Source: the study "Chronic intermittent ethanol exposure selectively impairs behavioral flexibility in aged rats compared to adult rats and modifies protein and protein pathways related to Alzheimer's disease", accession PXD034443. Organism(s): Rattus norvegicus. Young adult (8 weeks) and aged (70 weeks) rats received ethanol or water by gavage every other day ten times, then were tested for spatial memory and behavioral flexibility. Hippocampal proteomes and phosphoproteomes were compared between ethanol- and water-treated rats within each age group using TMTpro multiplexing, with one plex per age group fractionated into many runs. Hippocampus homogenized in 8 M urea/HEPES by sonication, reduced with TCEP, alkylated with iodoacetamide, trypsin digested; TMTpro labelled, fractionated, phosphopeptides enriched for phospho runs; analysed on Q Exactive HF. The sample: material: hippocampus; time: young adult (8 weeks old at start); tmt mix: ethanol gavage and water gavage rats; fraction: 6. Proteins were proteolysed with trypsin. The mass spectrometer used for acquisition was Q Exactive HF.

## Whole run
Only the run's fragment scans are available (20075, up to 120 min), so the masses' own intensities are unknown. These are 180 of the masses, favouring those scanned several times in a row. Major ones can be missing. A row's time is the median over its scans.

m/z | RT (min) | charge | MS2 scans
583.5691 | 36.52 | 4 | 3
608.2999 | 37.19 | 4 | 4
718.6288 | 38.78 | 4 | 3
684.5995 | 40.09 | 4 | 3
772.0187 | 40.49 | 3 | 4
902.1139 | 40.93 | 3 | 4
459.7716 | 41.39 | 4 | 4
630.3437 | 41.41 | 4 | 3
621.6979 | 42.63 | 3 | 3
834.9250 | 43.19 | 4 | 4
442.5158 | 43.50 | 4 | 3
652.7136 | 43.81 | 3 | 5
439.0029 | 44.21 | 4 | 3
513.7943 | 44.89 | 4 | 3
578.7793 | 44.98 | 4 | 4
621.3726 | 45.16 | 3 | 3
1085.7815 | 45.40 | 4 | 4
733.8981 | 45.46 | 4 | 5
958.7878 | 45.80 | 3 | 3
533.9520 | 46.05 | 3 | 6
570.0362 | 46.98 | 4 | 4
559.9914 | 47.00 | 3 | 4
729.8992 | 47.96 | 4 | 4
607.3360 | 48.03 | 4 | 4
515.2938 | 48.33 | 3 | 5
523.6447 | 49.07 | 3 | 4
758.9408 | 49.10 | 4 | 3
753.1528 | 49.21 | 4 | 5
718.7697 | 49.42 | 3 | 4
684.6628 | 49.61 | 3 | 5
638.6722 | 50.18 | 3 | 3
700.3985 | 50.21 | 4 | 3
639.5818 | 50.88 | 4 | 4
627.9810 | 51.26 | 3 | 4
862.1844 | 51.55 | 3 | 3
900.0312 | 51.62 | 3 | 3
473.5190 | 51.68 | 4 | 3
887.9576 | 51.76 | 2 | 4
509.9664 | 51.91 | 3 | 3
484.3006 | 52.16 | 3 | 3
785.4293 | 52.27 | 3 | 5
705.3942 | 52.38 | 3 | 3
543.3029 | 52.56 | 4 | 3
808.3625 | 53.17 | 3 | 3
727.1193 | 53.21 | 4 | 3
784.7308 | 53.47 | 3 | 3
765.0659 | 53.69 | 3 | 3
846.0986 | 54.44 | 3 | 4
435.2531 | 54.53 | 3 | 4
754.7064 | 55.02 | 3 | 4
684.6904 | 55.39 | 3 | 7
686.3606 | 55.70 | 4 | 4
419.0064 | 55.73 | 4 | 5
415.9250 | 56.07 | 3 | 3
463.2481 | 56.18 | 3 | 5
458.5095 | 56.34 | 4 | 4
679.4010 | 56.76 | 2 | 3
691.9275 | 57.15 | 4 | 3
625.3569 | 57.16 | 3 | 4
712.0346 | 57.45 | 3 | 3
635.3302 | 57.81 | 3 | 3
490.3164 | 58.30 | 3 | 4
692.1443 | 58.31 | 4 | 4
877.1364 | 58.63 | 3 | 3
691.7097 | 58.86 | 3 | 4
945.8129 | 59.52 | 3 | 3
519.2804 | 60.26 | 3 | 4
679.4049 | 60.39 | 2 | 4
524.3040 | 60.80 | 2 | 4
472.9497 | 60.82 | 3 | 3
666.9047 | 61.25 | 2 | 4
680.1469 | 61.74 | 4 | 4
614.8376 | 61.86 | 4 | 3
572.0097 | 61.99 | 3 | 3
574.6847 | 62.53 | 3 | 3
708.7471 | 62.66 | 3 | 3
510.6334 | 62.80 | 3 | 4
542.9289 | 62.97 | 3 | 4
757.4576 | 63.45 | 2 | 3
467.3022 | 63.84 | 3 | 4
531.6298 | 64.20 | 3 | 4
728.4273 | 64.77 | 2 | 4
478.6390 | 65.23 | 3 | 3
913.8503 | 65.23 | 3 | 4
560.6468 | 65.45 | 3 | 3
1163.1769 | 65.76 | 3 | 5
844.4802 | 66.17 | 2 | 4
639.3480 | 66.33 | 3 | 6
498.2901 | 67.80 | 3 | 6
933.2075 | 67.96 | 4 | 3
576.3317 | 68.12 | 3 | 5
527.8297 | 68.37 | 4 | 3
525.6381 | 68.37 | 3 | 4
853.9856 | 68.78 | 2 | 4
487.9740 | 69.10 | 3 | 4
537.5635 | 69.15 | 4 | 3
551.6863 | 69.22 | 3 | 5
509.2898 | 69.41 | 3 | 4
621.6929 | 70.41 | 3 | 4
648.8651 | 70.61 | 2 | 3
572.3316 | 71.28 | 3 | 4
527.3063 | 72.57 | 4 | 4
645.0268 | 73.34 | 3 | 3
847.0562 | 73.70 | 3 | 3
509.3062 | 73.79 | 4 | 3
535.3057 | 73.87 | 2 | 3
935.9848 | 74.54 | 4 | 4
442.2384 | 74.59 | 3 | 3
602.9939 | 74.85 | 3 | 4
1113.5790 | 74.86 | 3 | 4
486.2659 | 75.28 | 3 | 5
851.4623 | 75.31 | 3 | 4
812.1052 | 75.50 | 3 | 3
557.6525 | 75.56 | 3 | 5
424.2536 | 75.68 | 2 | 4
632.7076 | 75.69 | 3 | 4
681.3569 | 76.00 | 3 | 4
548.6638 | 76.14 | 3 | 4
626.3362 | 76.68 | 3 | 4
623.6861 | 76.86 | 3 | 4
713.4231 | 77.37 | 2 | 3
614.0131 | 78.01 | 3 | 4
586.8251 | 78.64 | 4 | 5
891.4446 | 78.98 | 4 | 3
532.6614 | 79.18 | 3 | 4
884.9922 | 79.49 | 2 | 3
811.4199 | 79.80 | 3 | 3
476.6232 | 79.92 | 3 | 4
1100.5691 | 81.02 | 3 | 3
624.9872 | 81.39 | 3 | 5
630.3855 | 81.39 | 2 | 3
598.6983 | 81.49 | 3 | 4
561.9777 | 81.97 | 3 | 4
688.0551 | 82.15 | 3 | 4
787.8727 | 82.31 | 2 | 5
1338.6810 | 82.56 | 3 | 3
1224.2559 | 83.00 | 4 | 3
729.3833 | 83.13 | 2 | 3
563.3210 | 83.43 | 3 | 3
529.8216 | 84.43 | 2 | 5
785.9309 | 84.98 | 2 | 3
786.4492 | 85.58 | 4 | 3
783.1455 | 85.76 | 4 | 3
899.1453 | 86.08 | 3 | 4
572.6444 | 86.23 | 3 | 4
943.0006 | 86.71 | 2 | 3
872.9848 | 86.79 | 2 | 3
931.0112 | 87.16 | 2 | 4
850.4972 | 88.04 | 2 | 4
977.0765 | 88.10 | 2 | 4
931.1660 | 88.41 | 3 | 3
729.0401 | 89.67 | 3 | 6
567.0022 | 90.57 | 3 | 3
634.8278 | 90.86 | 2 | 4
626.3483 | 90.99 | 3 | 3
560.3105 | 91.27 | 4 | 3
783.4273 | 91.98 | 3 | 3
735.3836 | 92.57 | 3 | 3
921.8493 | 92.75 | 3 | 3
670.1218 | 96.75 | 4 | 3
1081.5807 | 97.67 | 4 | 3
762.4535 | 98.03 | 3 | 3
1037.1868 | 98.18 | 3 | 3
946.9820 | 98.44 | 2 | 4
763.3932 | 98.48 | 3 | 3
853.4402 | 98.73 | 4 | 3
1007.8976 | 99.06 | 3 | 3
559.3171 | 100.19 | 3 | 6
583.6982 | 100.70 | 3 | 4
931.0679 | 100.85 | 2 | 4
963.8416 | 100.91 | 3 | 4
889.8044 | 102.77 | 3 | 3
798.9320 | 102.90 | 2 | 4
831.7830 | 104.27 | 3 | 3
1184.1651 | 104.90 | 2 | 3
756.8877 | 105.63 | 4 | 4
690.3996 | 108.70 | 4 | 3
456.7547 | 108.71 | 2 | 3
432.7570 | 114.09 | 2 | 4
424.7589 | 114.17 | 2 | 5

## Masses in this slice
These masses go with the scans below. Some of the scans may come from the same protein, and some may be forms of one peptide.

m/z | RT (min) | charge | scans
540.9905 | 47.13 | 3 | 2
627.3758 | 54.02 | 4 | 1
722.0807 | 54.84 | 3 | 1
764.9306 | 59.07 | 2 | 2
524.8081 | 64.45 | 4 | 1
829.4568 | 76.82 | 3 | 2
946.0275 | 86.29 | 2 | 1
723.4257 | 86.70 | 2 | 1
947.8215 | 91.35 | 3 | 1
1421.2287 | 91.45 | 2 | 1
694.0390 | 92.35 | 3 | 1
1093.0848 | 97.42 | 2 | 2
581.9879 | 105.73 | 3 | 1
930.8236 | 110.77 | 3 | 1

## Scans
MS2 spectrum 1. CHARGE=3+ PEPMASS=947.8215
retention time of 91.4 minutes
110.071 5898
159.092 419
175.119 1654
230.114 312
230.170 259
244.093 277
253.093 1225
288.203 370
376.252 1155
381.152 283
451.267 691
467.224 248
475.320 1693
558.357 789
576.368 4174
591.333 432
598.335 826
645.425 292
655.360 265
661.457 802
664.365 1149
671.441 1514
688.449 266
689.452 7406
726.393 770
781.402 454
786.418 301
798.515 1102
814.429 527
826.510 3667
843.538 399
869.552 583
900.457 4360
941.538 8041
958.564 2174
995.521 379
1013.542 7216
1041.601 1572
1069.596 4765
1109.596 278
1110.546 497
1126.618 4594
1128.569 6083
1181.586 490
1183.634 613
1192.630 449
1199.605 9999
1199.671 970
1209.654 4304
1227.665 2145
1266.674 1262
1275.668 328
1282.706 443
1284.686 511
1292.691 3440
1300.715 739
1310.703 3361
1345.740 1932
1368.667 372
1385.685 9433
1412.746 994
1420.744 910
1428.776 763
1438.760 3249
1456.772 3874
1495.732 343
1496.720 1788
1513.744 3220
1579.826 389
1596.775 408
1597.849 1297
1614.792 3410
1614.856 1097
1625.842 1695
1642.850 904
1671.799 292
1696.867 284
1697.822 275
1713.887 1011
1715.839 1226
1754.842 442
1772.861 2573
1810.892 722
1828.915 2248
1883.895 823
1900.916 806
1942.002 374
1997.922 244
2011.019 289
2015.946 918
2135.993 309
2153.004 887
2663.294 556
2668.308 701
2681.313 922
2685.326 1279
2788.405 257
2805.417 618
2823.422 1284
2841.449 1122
Proposed peptide: [+304.2071]-AVTLHDQGTTQWADLSSQFYLR
P(correct): 0.99
Peak identities: 175.119 [y1], 288.203 [y2], 451.267 [y3], 598.335 [y4], 726.393 [y5], 900.457 [y7], 1013.542 [y8], 1128.569 [y9], 1199.605 [y10], 1385.685 [y11], 1513.744 [y12], 1614.792 [y13], 1715.839 [y14], 1772.861 [y15], 1900.916 [y16], 2015.946 [y17], 2153.004 [y18], 376.252 [b1], 475.320 [b2], 576.368 [b3], 689.452 [b4], 826.510 [b5], 941.538 [b6], 1069.596 [b7], 1126.618 [b8], 1227.665 [b9], 1456.772 [b11], 1642.850 [b12], 1713.887 [b13], 1828.915 [b14], 1942.002 [b15], 1181.586 [y10-H2O], 1368.667 [y11-NH3], 1495.732 [y12-H2O], 1496.720 [y12-NH3], 1596.775 [y13-H2O], 1697.822 [y14-H2O], 1754.842 [y15-H2O], 1883.895 [y16-NH3], 1997.922 [y17-H2O], 2135.993 [y18-NH3], 558.357 [b3-H2O], 671.441 [b4-H2O], 1109.596 [b8-NH3], 1209.654 [b9-H2O], 1310.703 [b10-H2O], 1438.760 [b11-H2O], 1696.867 [b13-NH3], 1810.892 [b14-H2O], 2011.019 [b16-H2O], 661.457 [a4], 798.515 [a5], 1041.601 [a7], 1199.671 [a9], 1428.776 [a11], 1614.856 [a12], 2841.449 [precursor], 230.114 [internal-TQ], 244.093 [internal-DQ], 253.093 [internal-HD], 381.152 [internal-HDQ], 467.224 [internal-TLHD], 110.071 [imm. H], 159.092 [imm. W]

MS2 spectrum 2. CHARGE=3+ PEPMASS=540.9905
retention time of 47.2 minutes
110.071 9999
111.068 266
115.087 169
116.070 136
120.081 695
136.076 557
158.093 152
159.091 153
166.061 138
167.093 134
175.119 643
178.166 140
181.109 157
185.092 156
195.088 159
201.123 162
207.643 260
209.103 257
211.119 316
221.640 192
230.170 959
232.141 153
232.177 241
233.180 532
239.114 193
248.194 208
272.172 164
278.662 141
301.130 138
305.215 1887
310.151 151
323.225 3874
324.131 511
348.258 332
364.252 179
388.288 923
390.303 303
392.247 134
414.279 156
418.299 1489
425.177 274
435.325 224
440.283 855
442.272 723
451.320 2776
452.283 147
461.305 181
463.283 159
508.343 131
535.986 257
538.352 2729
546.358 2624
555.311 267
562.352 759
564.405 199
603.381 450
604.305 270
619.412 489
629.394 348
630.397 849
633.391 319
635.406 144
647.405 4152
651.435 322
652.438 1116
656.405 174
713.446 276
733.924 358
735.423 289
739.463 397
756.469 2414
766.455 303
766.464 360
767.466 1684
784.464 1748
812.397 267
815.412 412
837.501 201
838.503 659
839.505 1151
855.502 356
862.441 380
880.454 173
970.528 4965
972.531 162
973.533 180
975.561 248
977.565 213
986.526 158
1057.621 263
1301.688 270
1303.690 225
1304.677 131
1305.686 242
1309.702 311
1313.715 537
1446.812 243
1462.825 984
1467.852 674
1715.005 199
Proposed peptide: [+304.2071]-LQTHADLSK[+304.2071]
P(correct): 0.99
Peak identities: 451.320 [y1], 538.352 [y2], 651.435 [y3], 766.464 [y4], 837.501 [y5], 418.299 [b1], 546.358 [b2], 647.405 [b3], 784.464 [b4], 855.502 [b5], 970.528 [b6], 629.394 [b3-H2O], 766.455 [b4-H2O], 390.303 [a1], 619.412 [a3], 756.469 [a4], 181.109 [internal-HA-CO], 201.123 [internal-LS], 209.103 [internal-HA], 211.119 [internal-TH-CO], 239.114 [internal-TH], 310.151 [internal-THA], 324.131 [internal-HAD], 425.177 [internal-THAD], 110.071 [imm. H], 305.215 [intact tag]

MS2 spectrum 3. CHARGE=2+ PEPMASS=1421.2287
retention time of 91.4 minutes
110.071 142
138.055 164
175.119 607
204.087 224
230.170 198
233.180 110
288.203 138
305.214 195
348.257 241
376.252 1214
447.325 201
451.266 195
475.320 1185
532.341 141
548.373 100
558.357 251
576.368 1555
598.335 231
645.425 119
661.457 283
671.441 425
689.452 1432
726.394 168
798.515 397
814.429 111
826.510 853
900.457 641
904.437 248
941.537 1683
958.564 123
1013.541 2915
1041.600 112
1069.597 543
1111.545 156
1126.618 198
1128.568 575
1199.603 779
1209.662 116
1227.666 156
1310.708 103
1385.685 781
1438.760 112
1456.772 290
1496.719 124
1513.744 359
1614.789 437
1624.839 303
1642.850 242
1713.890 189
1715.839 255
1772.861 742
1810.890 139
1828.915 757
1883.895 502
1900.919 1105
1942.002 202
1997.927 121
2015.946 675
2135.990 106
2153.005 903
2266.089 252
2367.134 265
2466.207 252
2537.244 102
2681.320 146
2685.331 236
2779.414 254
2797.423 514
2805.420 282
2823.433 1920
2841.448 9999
The same neutral mass as scan 1, in a different charge state and at about the same time. The peaks in common include scan 1's y11, y12, y13, y14, y15, y16, y17 and y18.
Proposed peptide: [+304.2071]-AVTLHDQGTTQWADLSSQFYLR
P(correct): 0.99
Peak identities: 175.119 [y1], 288.203 [y2], 451.266 [y3], 598.335 [y4], 726.394 [y5], 900.457 [y7], 1013.541 [y8], 1128.568 [y9], 1199.603 [y10], 1385.685 [y11], 1513.744 [y12], 1614.789 [y13], 1715.839 [y14], 1772.861 [y15], 1900.919 [y16], 2015.946 [y17], 2153.005 [y18], 2266.089 [y19], 2367.134 [y20], 2466.207 [y21], 376.252 [b1], 475.320 [b2], 576.368 [b3], 689.452 [b4], 826.510 [b5], 941.537 [b6], 1069.597 [b7], 1126.618 [b8], 1227.666 [b9], 1456.772 [b11], 1642.850 [b12], 1713.890 [b13], 1828.915 [b14], 1942.002 [b15], 1111.545 [y9-NH3], 1496.719 [y12-NH3], 1883.895 [y16-NH3], 1997.927 [y17-H2O], 2135.990 [y18-NH3], 558.357 [b3-H2O], 671.441 [b4-H2O], 1209.662 [b9-H2O], 1310.708 [b10-H2O], 1438.760 [b11-H2O], 1624.839 [b12-H2O], 1810.890 [b14-H2O], 2537.244 [b20-NH3], 348.257 [a1], 447.325 [a2], 548.373 [a3], 661.457 [a4], 798.515 [a5], 1041.600 [a7], 2841.448 [precursor], 110.071 [imm. H], 305.214 [intact tag]

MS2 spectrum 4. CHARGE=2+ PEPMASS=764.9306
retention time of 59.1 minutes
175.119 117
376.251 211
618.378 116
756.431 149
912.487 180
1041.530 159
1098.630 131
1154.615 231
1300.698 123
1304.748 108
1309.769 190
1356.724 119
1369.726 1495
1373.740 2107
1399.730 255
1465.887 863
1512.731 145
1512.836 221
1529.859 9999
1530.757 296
Proposed peptide: [+304.2071]-AIEHTLQWAR
P(correct): 0.65
Peak identities: 175.119 [y1], 376.251 [b1], 618.378 [b3], 756.431 [precursor-NH3++]

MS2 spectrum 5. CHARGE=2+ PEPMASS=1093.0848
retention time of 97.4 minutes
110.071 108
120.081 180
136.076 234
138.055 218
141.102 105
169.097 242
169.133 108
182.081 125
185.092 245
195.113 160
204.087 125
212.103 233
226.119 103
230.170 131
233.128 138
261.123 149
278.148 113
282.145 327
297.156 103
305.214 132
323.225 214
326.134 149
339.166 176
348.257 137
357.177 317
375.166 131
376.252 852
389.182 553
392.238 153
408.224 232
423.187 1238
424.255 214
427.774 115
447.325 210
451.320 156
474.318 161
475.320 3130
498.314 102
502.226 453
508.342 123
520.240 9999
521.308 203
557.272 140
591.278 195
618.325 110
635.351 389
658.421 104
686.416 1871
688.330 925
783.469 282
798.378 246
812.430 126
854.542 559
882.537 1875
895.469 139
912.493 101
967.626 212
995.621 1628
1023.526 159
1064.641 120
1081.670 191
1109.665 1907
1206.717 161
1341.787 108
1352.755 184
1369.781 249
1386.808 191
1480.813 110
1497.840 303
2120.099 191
Proposed peptide: [+304.2071]-AVPNPVINPYQPAPPSGY
P(correct): 0.99
Peak identities: 182.081 [y1], 326.134 [y3], 423.187 [y4], 520.240 [y5], 591.278 [y6], 688.330 [y7], 376.252 [b1], 475.320 [b2], 686.416 [b4], 783.469 [b5], 882.537 [b6], 995.621 [b7], 1109.665 [b8], 1206.717 [b9], 1369.781 [b10], 1497.840 [b11], 502.226 [y5-H2O], 798.378 [y8-H2O], 1352.755 [b10-NH3], 1480.813 [b11-NH3], 348.257 [a1], 447.325 [a2], 658.421 [a4], 854.542 [a6], 967.626 [a7], 1081.670 [a8], 1341.787 [a10], 141.102 [internal-PA-CO], 169.097 [internal-PA], 185.092 [internal-PS], 195.113 [internal-PP], 212.103 [internal-PN], 226.119 [internal-QP], 233.128 [internal-PY-CO], 261.123 [internal-PY], 282.145 [internal-PPS], 297.156 [internal-QPA], 339.166 [internal-PPSG], 375.166 [internal-NPY], 389.182 [internal-PYQ], 408.224 [internal-VPNP], 424.255 [internal-NPVI], 521.308 [internal-PNPVI], 557.272 [internal-PYQPA], 635.351 [internal-PNPVIN], 136.076 [imm. Y], 305.214 [intact tag]

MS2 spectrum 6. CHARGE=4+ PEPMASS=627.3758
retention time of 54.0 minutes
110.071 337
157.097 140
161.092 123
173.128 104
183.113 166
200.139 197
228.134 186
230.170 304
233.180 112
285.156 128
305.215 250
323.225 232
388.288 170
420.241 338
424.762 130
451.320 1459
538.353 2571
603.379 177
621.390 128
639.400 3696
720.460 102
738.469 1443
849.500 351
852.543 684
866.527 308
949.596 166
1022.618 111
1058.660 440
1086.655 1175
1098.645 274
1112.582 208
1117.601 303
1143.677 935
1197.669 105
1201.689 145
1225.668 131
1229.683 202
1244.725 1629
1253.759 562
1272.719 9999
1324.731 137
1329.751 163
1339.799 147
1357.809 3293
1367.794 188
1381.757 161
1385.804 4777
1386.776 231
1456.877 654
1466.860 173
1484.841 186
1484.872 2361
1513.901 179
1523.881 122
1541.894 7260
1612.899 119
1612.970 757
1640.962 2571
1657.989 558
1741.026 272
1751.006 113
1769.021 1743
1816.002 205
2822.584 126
Proposed peptide: [+304.2071]-DK[+304.2071]PHGEIVGVQVTSK[+304.2071]
P(correct): 0.99
Peak identities: 451.320 [y1], 538.353 [y2], 639.400 [y3], 738.469 [y4], 866.527 [y5], 1022.618 [y7], 420.241 [b1], 852.543 [b2], 949.596 [b3], 1086.655 [b4], 1143.677 [b5], 1272.719 [b6], 1385.804 [b7], 1484.872 [b8], 1541.894 [b9], 1640.962 [b10], 1769.021 [b11], 621.390 [y3-H2O], 720.460 [y4-H2O], 849.500 [y5-NH3], 424.762 [y5-H2O++], 1367.794 [b7-H2O], 1466.860 [b8-H2O], 1523.881 [b9-H2O], 1751.006 [b11-H2O], 1058.660 [a4], 1244.725 [a6], 1357.809 [a7], 1456.877 [a8], 1513.901 [a9], 1612.970 [a10], 1741.026 [a11], 157.097 [internal-VG], 200.139 [internal-VQ-CO], 228.134 [internal-VQ], 285.156 [internal-GVQ], 110.071 [imm. H], 305.215 [intact tag]

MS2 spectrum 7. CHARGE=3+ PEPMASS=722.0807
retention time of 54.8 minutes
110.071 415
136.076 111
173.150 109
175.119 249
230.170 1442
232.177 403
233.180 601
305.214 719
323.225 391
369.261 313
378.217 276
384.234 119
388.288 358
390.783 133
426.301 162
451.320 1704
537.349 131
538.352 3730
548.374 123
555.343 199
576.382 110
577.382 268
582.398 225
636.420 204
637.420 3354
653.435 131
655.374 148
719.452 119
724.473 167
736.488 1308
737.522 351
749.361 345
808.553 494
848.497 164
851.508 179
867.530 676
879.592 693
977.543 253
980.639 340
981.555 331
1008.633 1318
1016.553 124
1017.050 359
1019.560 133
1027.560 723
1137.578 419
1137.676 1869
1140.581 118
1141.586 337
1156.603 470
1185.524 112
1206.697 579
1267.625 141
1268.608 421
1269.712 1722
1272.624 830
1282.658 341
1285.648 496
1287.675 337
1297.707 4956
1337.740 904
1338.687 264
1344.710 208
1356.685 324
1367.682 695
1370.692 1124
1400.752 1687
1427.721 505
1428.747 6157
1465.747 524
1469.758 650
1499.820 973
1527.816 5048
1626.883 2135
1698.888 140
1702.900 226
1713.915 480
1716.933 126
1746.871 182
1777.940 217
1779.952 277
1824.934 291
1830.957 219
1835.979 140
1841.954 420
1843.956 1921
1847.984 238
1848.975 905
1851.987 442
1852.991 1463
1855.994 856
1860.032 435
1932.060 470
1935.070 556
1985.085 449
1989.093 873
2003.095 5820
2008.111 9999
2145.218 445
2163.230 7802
Proposed peptide: [+304.2071]-K[+304.2071]AAEEC[+57.0215]MVVSK[+304.2071]
P(correct): 0.99
Peak identities: 451.320 [y1], 538.352 [y2], 637.420 [y3], 736.488 [y4], 867.530 [y5], 1027.560 [y6], 1156.603 [y7], 1285.648 [y8], 1356.685 [y9], 1427.721 [y10], 737.522 [b1], 369.261 [b1++], 808.553 [b2], 879.592 [b3], 1008.633 [b4], 1137.676 [b5], 1297.707 [b6], 1428.747 [b7], 1527.816 [b8], 1626.883 [b9], 1713.915 [b10], 1267.625 [y8-H2O], 1268.608 [y8-NH3], 980.639 [a4], 1269.712 [a6], 1400.752 [a7], 1499.820 [a8], 305.214 [intact tag]

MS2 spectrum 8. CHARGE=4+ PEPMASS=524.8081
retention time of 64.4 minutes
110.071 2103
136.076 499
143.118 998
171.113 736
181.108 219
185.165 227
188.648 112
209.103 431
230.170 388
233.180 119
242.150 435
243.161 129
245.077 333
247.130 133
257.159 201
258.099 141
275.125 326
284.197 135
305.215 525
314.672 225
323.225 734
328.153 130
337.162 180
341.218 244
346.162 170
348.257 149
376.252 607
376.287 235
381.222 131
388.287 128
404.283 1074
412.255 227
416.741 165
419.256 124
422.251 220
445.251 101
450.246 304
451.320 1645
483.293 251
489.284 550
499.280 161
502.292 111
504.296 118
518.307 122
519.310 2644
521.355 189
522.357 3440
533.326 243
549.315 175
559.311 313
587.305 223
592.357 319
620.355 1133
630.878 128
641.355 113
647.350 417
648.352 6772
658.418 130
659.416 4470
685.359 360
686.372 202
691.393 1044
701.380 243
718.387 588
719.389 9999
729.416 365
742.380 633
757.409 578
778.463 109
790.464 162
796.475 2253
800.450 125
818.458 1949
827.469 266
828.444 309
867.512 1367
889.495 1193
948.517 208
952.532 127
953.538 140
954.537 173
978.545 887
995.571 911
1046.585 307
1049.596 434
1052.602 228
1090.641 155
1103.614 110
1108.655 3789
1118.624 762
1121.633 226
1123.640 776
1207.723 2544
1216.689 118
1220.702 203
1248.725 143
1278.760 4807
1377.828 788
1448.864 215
Proposed peptide: [+304.2071]-VDEAVAVLQAHHAK[+304.2071]
P(correct): 0.99
Peak identities: 451.320 [y1], 522.357 [y2], 659.416 [y3], 796.475 [y4], 867.512 [y5], 995.571 [y6], 1108.655 [y7], 1207.723 [y8], 1278.760 [y9], 1377.828 [y10], 1448.864 [y11], 404.283 [b1], 519.310 [b2], 648.352 [b3], 719.389 [b4], 818.458 [b5], 889.495 [b6], 778.463 [y4-H2O], 978.545 [y6-NH3], 701.380 [b4-H2O], 800.450 [b5-H2O], 376.287 [a1], 620.355 [a3], 691.393 [a4], 790.464 [a5], 143.118 [internal-AV-CO], 171.113 [internal-AV], 181.108 [internal-AH-CO], 209.103 [internal-AH], 242.150 [internal-LQ], 245.077 [internal-DE], 247.130 [internal-HH-CO], 275.125 [internal-HH], 284.197 [internal-AVL], 337.162 [internal-QAH], 341.218 [internal-VLQ], 346.162 [internal-AHH], 412.255 [internal-AVLQ], 450.246 [internal-LQAH], 110.071 [imm. H], 305.215 [intact tag]

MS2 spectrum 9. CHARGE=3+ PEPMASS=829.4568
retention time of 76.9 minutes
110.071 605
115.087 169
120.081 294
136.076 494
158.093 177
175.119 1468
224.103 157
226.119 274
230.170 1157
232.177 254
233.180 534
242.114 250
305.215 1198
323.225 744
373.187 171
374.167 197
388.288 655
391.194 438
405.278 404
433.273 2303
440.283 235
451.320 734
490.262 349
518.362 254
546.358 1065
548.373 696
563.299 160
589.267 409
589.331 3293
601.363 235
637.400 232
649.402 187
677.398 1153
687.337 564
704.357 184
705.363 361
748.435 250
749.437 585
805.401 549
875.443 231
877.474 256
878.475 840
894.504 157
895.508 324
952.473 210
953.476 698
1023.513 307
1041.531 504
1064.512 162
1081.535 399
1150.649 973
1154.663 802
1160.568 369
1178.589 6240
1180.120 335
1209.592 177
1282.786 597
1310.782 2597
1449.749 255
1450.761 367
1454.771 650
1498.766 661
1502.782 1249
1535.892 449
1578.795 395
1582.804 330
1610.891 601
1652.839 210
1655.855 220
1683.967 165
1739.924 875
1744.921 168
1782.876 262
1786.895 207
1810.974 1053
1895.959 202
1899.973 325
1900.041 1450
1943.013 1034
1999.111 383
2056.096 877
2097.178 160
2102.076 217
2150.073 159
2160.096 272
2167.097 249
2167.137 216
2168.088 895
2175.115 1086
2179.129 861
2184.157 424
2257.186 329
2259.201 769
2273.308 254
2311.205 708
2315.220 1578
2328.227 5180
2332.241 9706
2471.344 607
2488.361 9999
Proposed peptide: [+304.2071]-QLMAEK[+304.2071]PQFTDVVSER
P(correct): 0.99
Peak identities: 175.119 [y1], 391.194 [y3], 490.262 [y4], 589.331 [y5], 704.357 [y6], 805.401 [y7], 952.473 [y8], 433.273 [b1], 546.358 [b2], 677.398 [b3], 748.435 [b4], 877.474 [b5], 158.093 [y1-NH3], 373.187 [y3-H2O], 374.167 [y3-NH3], 687.337 [y6-NH3], 1160.568 [y10-NH3], 405.278 [a1], 518.362 [a2], 649.402 [a3], 120.081 [imm. F], 305.215 [intact tag]

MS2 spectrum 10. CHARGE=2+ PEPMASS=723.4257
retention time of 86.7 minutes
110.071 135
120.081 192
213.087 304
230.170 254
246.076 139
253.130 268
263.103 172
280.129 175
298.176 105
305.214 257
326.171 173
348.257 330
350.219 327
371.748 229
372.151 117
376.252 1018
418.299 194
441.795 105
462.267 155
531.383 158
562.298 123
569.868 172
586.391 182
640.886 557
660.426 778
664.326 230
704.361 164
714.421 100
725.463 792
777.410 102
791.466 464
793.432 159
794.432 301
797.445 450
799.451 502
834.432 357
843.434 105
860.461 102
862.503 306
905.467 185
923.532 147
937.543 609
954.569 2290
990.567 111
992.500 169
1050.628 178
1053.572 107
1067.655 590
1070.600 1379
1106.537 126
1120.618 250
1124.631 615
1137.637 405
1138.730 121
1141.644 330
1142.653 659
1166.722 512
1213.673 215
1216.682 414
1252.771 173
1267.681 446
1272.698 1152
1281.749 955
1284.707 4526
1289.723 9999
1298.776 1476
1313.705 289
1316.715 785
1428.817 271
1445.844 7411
Proposed peptide: [+304.2071]-APIRPDIVNF
P(correct): 0.99
Peak identities: 280.129 [y2], 704.361 [y6], 860.461 [y7], 1070.600 [y9], 376.252 [b1], 586.391 [b3], 954.569 [b6], 1067.655 [b7], 1166.722 [b8], 640.886 [b9++], 263.103 [y2-NH3], 843.434 [y7-NH3], 1053.572 [y9-NH3], 725.463 [b4-NH3], 937.543 [b6-NH3], 1050.628 [b7-NH3], 348.257 [a1], 1138.730 [a8], 714.421 [precursor-H2O++], 1445.844 [precursor], 326.171 [internal-PDI], 120.081 [imm. F], 305.214 [intact tag]

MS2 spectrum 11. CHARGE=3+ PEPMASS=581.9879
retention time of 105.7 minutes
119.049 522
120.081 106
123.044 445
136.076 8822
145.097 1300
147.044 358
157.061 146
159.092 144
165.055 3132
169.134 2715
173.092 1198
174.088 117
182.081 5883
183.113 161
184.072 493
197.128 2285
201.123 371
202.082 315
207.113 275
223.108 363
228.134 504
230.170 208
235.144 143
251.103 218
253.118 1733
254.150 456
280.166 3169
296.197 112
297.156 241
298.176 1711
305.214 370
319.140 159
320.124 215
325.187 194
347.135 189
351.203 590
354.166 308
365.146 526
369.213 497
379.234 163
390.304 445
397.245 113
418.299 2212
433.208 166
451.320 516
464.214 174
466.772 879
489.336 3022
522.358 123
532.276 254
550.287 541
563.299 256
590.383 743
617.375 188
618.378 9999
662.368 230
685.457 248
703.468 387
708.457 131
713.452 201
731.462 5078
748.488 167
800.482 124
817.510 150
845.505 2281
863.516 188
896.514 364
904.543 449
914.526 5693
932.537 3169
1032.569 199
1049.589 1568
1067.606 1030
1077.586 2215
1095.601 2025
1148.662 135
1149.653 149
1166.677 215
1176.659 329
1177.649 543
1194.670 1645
Proposed peptide: [+304.2071]-LAELNSYVPVTAY
P(correct): 0.99
Peak identities: 182.081 [y1], 253.118 [y2], 354.166 [y3], 550.287 [y5], 418.299 [b1], 489.336 [b2], 618.378 [b3], 731.462 [b4], 845.505 [b5], 932.537 [b6], 1095.601 [b7], 1194.670 [b8], 532.276 [y5-H2O], 713.452 [b4-H2O], 914.526 [b6-H2O], 1077.586 [b7-H2O], 1176.659 [b8-H2O], 1177.649 [b8-NH3], 390.304 [a1], 590.383 [a3], 703.468 [a4], 817.510 [a5], 904.543 [a6], 1067.606 [a7], 1166.677 [a8], 145.097 [internal-TA-CO], 169.134 [internal-VP-CO], 173.092 [internal-TA], 174.088 [internal-NS-CO], 183.113 [internal-VT-H2O], 184.072 [internal-NS-H2O], 197.128 [internal-VP], 201.123 [internal-VT], 202.082 [internal-NS], 223.108 [internal-SY-CO], 228.134 [internal-LN], 251.103 [internal-SY], 280.166 [internal-PVT-H2O], 296.197 [internal-VPV], 298.176 [internal-PVT], 347.135 [internal-NSY-H2O], 365.146 [internal-NSY], 369.213 [internal-PVTA], 397.245 [internal-VPVT], 464.214 [internal-NSYV], 136.076 [imm. Y], 305.214 [intact tag]

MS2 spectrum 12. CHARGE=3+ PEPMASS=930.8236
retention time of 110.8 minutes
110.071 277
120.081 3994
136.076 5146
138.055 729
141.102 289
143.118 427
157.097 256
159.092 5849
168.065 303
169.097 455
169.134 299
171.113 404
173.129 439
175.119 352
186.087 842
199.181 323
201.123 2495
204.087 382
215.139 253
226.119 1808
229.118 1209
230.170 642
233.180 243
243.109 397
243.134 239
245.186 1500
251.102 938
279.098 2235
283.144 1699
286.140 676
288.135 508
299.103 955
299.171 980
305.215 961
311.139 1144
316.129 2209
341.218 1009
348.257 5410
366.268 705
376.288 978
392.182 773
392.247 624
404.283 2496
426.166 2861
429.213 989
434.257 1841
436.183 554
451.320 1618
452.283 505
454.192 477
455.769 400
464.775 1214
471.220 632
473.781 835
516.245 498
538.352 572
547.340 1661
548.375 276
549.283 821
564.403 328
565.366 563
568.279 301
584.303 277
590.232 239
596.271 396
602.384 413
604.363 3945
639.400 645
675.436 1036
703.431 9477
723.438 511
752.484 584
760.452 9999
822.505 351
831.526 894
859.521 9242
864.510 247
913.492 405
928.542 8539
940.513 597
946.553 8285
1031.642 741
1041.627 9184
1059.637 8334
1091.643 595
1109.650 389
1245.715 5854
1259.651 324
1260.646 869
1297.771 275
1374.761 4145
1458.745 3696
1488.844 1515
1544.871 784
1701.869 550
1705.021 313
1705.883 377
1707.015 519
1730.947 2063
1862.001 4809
Proposed peptide: [+304.2071]-ELGVGVSIWELGQGLDYFYDLL
P(correct): 0.99
Peak identities: 245.186 [y2], 434.257 [b1], 547.340 [b2], 604.363 [b3], 703.431 [b4], 760.452 [b5], 859.521 [b6], 946.553 [b7], 1059.637 [b8], 1245.715 [b9], 1374.761 [b10], 1544.871 [b12], 928.542 [b7-H2O], 1041.627 [b8-H2O], 675.436 [a4], 831.526 [a6], 1031.642 [a8], 143.118 [internal-LG-CO], 157.097 [internal-GV], 171.113 [internal-LG], 173.129 [internal-SI-CO], 186.087 [internal-GQ], 201.123 [internal-SI], 215.139 [internal-EL-CO], 229.118 [internal-LD], 243.109 [internal-GQG], 243.134 [internal-EL], 251.102 [internal-DY-CO], 279.098 [internal-DY], 283.144 [internal-YF-CO], 286.140 [internal-GLD], 288.135 [internal-WE-CO], 299.171 [internal-LGQ], 311.139 [internal-YF], 316.129 [internal-WE], 392.182 [internal-LDY], 426.166 [internal-DYF], 429.213 [internal-IWE], 516.245 [internal-SIWE], 120.081 [imm. F], 136.076 [imm. Y], 159.092 [imm. W], 305.215 [intact tag]

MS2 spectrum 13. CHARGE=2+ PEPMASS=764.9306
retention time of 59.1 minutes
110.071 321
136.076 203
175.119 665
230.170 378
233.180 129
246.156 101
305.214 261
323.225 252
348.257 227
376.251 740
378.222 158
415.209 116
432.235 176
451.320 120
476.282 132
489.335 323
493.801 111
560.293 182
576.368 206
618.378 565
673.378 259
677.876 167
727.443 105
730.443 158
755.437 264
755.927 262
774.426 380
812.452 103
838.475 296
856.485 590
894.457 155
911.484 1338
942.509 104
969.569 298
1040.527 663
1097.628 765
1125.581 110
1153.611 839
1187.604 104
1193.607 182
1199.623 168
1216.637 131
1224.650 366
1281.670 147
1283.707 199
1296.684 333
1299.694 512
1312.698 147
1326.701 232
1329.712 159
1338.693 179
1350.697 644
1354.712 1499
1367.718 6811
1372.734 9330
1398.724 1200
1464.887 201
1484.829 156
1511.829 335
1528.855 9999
Proposed peptide: [+304.2071]-AIEHTLQWAR
P(correct): 0.99
Peak identities: 175.119 [y1], 246.156 [y2], 432.235 [y3], 560.293 [y4], 673.378 [y5], 774.426 [y6], 911.484 [y7], 1040.527 [y8], 1153.611 [y9], 376.251 [b1], 489.335 [b2], 618.378 [b3], 755.437 [b4], 856.485 [b5], 969.569 [b6], 1097.628 [b7], 1283.707 [b8], 677.876 [b9++], 415.209 [y3-NH3], 894.457 [y7-NH3], 838.475 [b5-H2O], 476.282 [b6-H2O++], 348.257 [a1], 727.443 [a4], 755.927 [precursor-H2O++], 1528.855 [precursor], 110.071 [imm. H], 305.214 [intact tag]

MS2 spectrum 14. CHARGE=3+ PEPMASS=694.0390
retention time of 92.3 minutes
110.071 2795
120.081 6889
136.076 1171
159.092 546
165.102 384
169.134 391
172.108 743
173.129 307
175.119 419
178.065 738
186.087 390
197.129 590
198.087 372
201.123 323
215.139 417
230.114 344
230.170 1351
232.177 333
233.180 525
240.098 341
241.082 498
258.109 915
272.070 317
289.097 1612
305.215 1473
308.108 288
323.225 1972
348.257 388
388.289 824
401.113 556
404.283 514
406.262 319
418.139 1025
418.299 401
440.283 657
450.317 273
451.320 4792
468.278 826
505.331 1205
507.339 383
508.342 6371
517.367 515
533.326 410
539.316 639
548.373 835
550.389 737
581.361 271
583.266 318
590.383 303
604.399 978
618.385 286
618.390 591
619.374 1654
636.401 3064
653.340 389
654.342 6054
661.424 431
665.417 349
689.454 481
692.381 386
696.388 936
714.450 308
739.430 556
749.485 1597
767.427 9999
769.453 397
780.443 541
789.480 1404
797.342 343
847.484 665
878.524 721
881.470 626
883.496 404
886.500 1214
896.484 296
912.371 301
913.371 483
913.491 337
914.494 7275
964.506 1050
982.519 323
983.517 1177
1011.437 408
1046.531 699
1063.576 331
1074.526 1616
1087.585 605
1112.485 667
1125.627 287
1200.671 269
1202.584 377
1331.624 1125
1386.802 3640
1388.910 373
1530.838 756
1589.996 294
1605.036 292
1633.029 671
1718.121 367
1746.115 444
Proposed peptide: [+304.2071]-YADLFC[+57.0215]QELQGK[+304.2071]
P(correct): 0.99
Peak identities: 451.320 [y1], 508.342 [y2], 636.401 [y3], 749.485 [y4], 878.524 [y5], 468.278 [b1], 539.316 [b2], 654.342 [b3], 767.427 [b4], 914.494 [b5], 1074.526 [b6], 1202.584 [b7], 1331.624 [b8], 618.390 [y3-H2O], 619.374 [y3-NH3], 896.484 [b5-H2O], 440.283 [a1], 739.430 [a4], 886.500 [a5], 1046.531 [a6], 186.087 [internal-QG], 230.114 [internal-QE-CO], 240.098 [internal-QE-H2O], 258.109 [internal-QE], 289.097 [internal-C[+57.0215]Q], 308.108 [internal-FC[+57.0215]], 418.139 [internal-C[+57.0215]QE], 120.081 [imm. F], 136.076 [imm. Y], 305.215 [intact tag]

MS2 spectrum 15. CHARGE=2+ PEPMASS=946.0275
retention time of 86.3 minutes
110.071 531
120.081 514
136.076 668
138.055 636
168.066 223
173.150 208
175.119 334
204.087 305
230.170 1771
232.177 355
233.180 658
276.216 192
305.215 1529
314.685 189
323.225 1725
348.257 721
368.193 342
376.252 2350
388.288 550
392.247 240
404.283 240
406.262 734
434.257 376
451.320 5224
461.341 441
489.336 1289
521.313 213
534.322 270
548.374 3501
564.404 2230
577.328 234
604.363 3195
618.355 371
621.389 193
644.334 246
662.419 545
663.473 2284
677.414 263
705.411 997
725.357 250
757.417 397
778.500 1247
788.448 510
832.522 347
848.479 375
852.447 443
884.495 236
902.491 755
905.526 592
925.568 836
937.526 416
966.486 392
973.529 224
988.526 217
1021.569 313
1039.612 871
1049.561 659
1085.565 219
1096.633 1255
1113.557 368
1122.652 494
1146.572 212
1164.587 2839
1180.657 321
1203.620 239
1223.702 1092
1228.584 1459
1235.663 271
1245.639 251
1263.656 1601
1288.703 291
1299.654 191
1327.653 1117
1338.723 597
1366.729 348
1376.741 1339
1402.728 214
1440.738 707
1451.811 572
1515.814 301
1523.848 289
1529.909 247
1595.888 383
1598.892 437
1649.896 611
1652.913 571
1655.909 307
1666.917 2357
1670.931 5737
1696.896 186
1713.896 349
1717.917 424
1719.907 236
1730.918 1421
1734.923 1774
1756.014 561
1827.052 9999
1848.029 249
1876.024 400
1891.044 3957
Proposed peptide: [+304.2071]-ALDTM[+15.9949]NFDVIK[+304.2071]
P(correct): 0.99
Peak identities: 451.320 [y1], 564.404 [y2], 663.473 [y3], 778.500 [y4], 925.568 [y5], 1039.612 [y6], 1402.728 [y9], 1515.814 [y10], 376.252 [b1], 489.336 [b2], 604.363 [b3], 705.411 [b4], 852.447 [b5], 966.486 [b6], 1113.557 [b7], 1228.584 [b8], 1327.653 [b9], 1440.738 [b10], 1122.652 [y7-CH4SO], 1223.702 [y8-CH4SO], 1338.723 [y9-CH4SO], 1451.811 [y10-CH4SO], 788.448 [b5-CH4SO], 902.491 [b6-CH4SO], 1049.561 [b7-CH4SO], 1164.587 [b8-CH4SO], 1263.656 [b9-CH4SO], 1376.741 [b10-CH4SO], 348.257 [a1], 461.341 [a2], 677.414 [a4], 1085.565 [a7], 1299.654 [a9], 1891.044 [precursor], 120.081 [imm. F], 305.215 [intact tag]

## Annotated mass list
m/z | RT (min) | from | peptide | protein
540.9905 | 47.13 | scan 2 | [+304.2071]-LQTHADLSK[+304.2071] | Spectrin beta chain (A6HCB4)
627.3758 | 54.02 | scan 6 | [+304.2071]-DK[+304.2071]PHGEIVGVQVTSK[+304.2071] | Samd9l
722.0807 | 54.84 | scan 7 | [+304.2071]-K[+304.2071]AAEEC[+57.0215]MVVSK[+304.2071] | Samd9l
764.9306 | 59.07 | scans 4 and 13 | [+304.2071]-AIEHTLQWAR | Uba1
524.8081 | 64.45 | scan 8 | [+304.2071]-VDEAVAVLQAHHAK[+304.2071] | a variant or close relative of Pabpc1
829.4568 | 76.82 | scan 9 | [+304.2071]-QLMAEK[+304.2071]PQFTDVVSER | Spectrin beta chain (A6HCB4)
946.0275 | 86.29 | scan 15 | [+304.2071]-ALDTM[+15.9949]NFDVIK[+304.2071] | Pabpc1
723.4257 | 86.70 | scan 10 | [+304.2071]-APIRPDIVNF | Rpl4
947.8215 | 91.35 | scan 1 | [+304.2071]-AVTLHDQGTTQWADLSSQFYLR | Uba1
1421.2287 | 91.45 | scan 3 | [+304.2071]-AVTLHDQGTTQWADLSSQFYLR | Uba1
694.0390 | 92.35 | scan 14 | [+304.2071]-YADLFC[+57.0215]QELQGK[+304.2071] | Samd9l
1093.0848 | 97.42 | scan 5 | [+304.2071]-AVPNPVINPYQPAPPSGY | Pabpc1
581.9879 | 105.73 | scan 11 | [+304.2071]-LAELNSYVPVTAY | Uba1
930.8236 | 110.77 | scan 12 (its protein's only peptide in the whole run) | [+304.2071]-ELGVGVSIWELGQGLDYFYDLL | Chid1 (rests on one peptide)

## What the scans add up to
- Scans 1, 3, 11 and 13: 3 peptides of Ubiquitin-like modifier-activating enzyme 1 (Uba1, Q5U300). These scans cover residues 98-119, 135-147 and 640-649 of its 1058 residues. Scan 4 may belong here too.
- Scans 2 and 9: 2 peptides of Spectrin beta chain (LOC314251, A6HCB4). These scans cover residues 1338-1353 and 1385-1393 of its 2347 residues.
- Scans 5, 8 and 15: 3 peptides of Polyadenylate-binding protein 1 (Pabpc1, Q9EPH8) or of its close relatives.
- Scans 6, 7 and 14: 3 peptides of Sterile alpha motif domain containing 9 like (Samd9l, A0A8I6AKY8). These scans cover residues 239-253, 374-384 and 1293-1304 of its 1574 residues.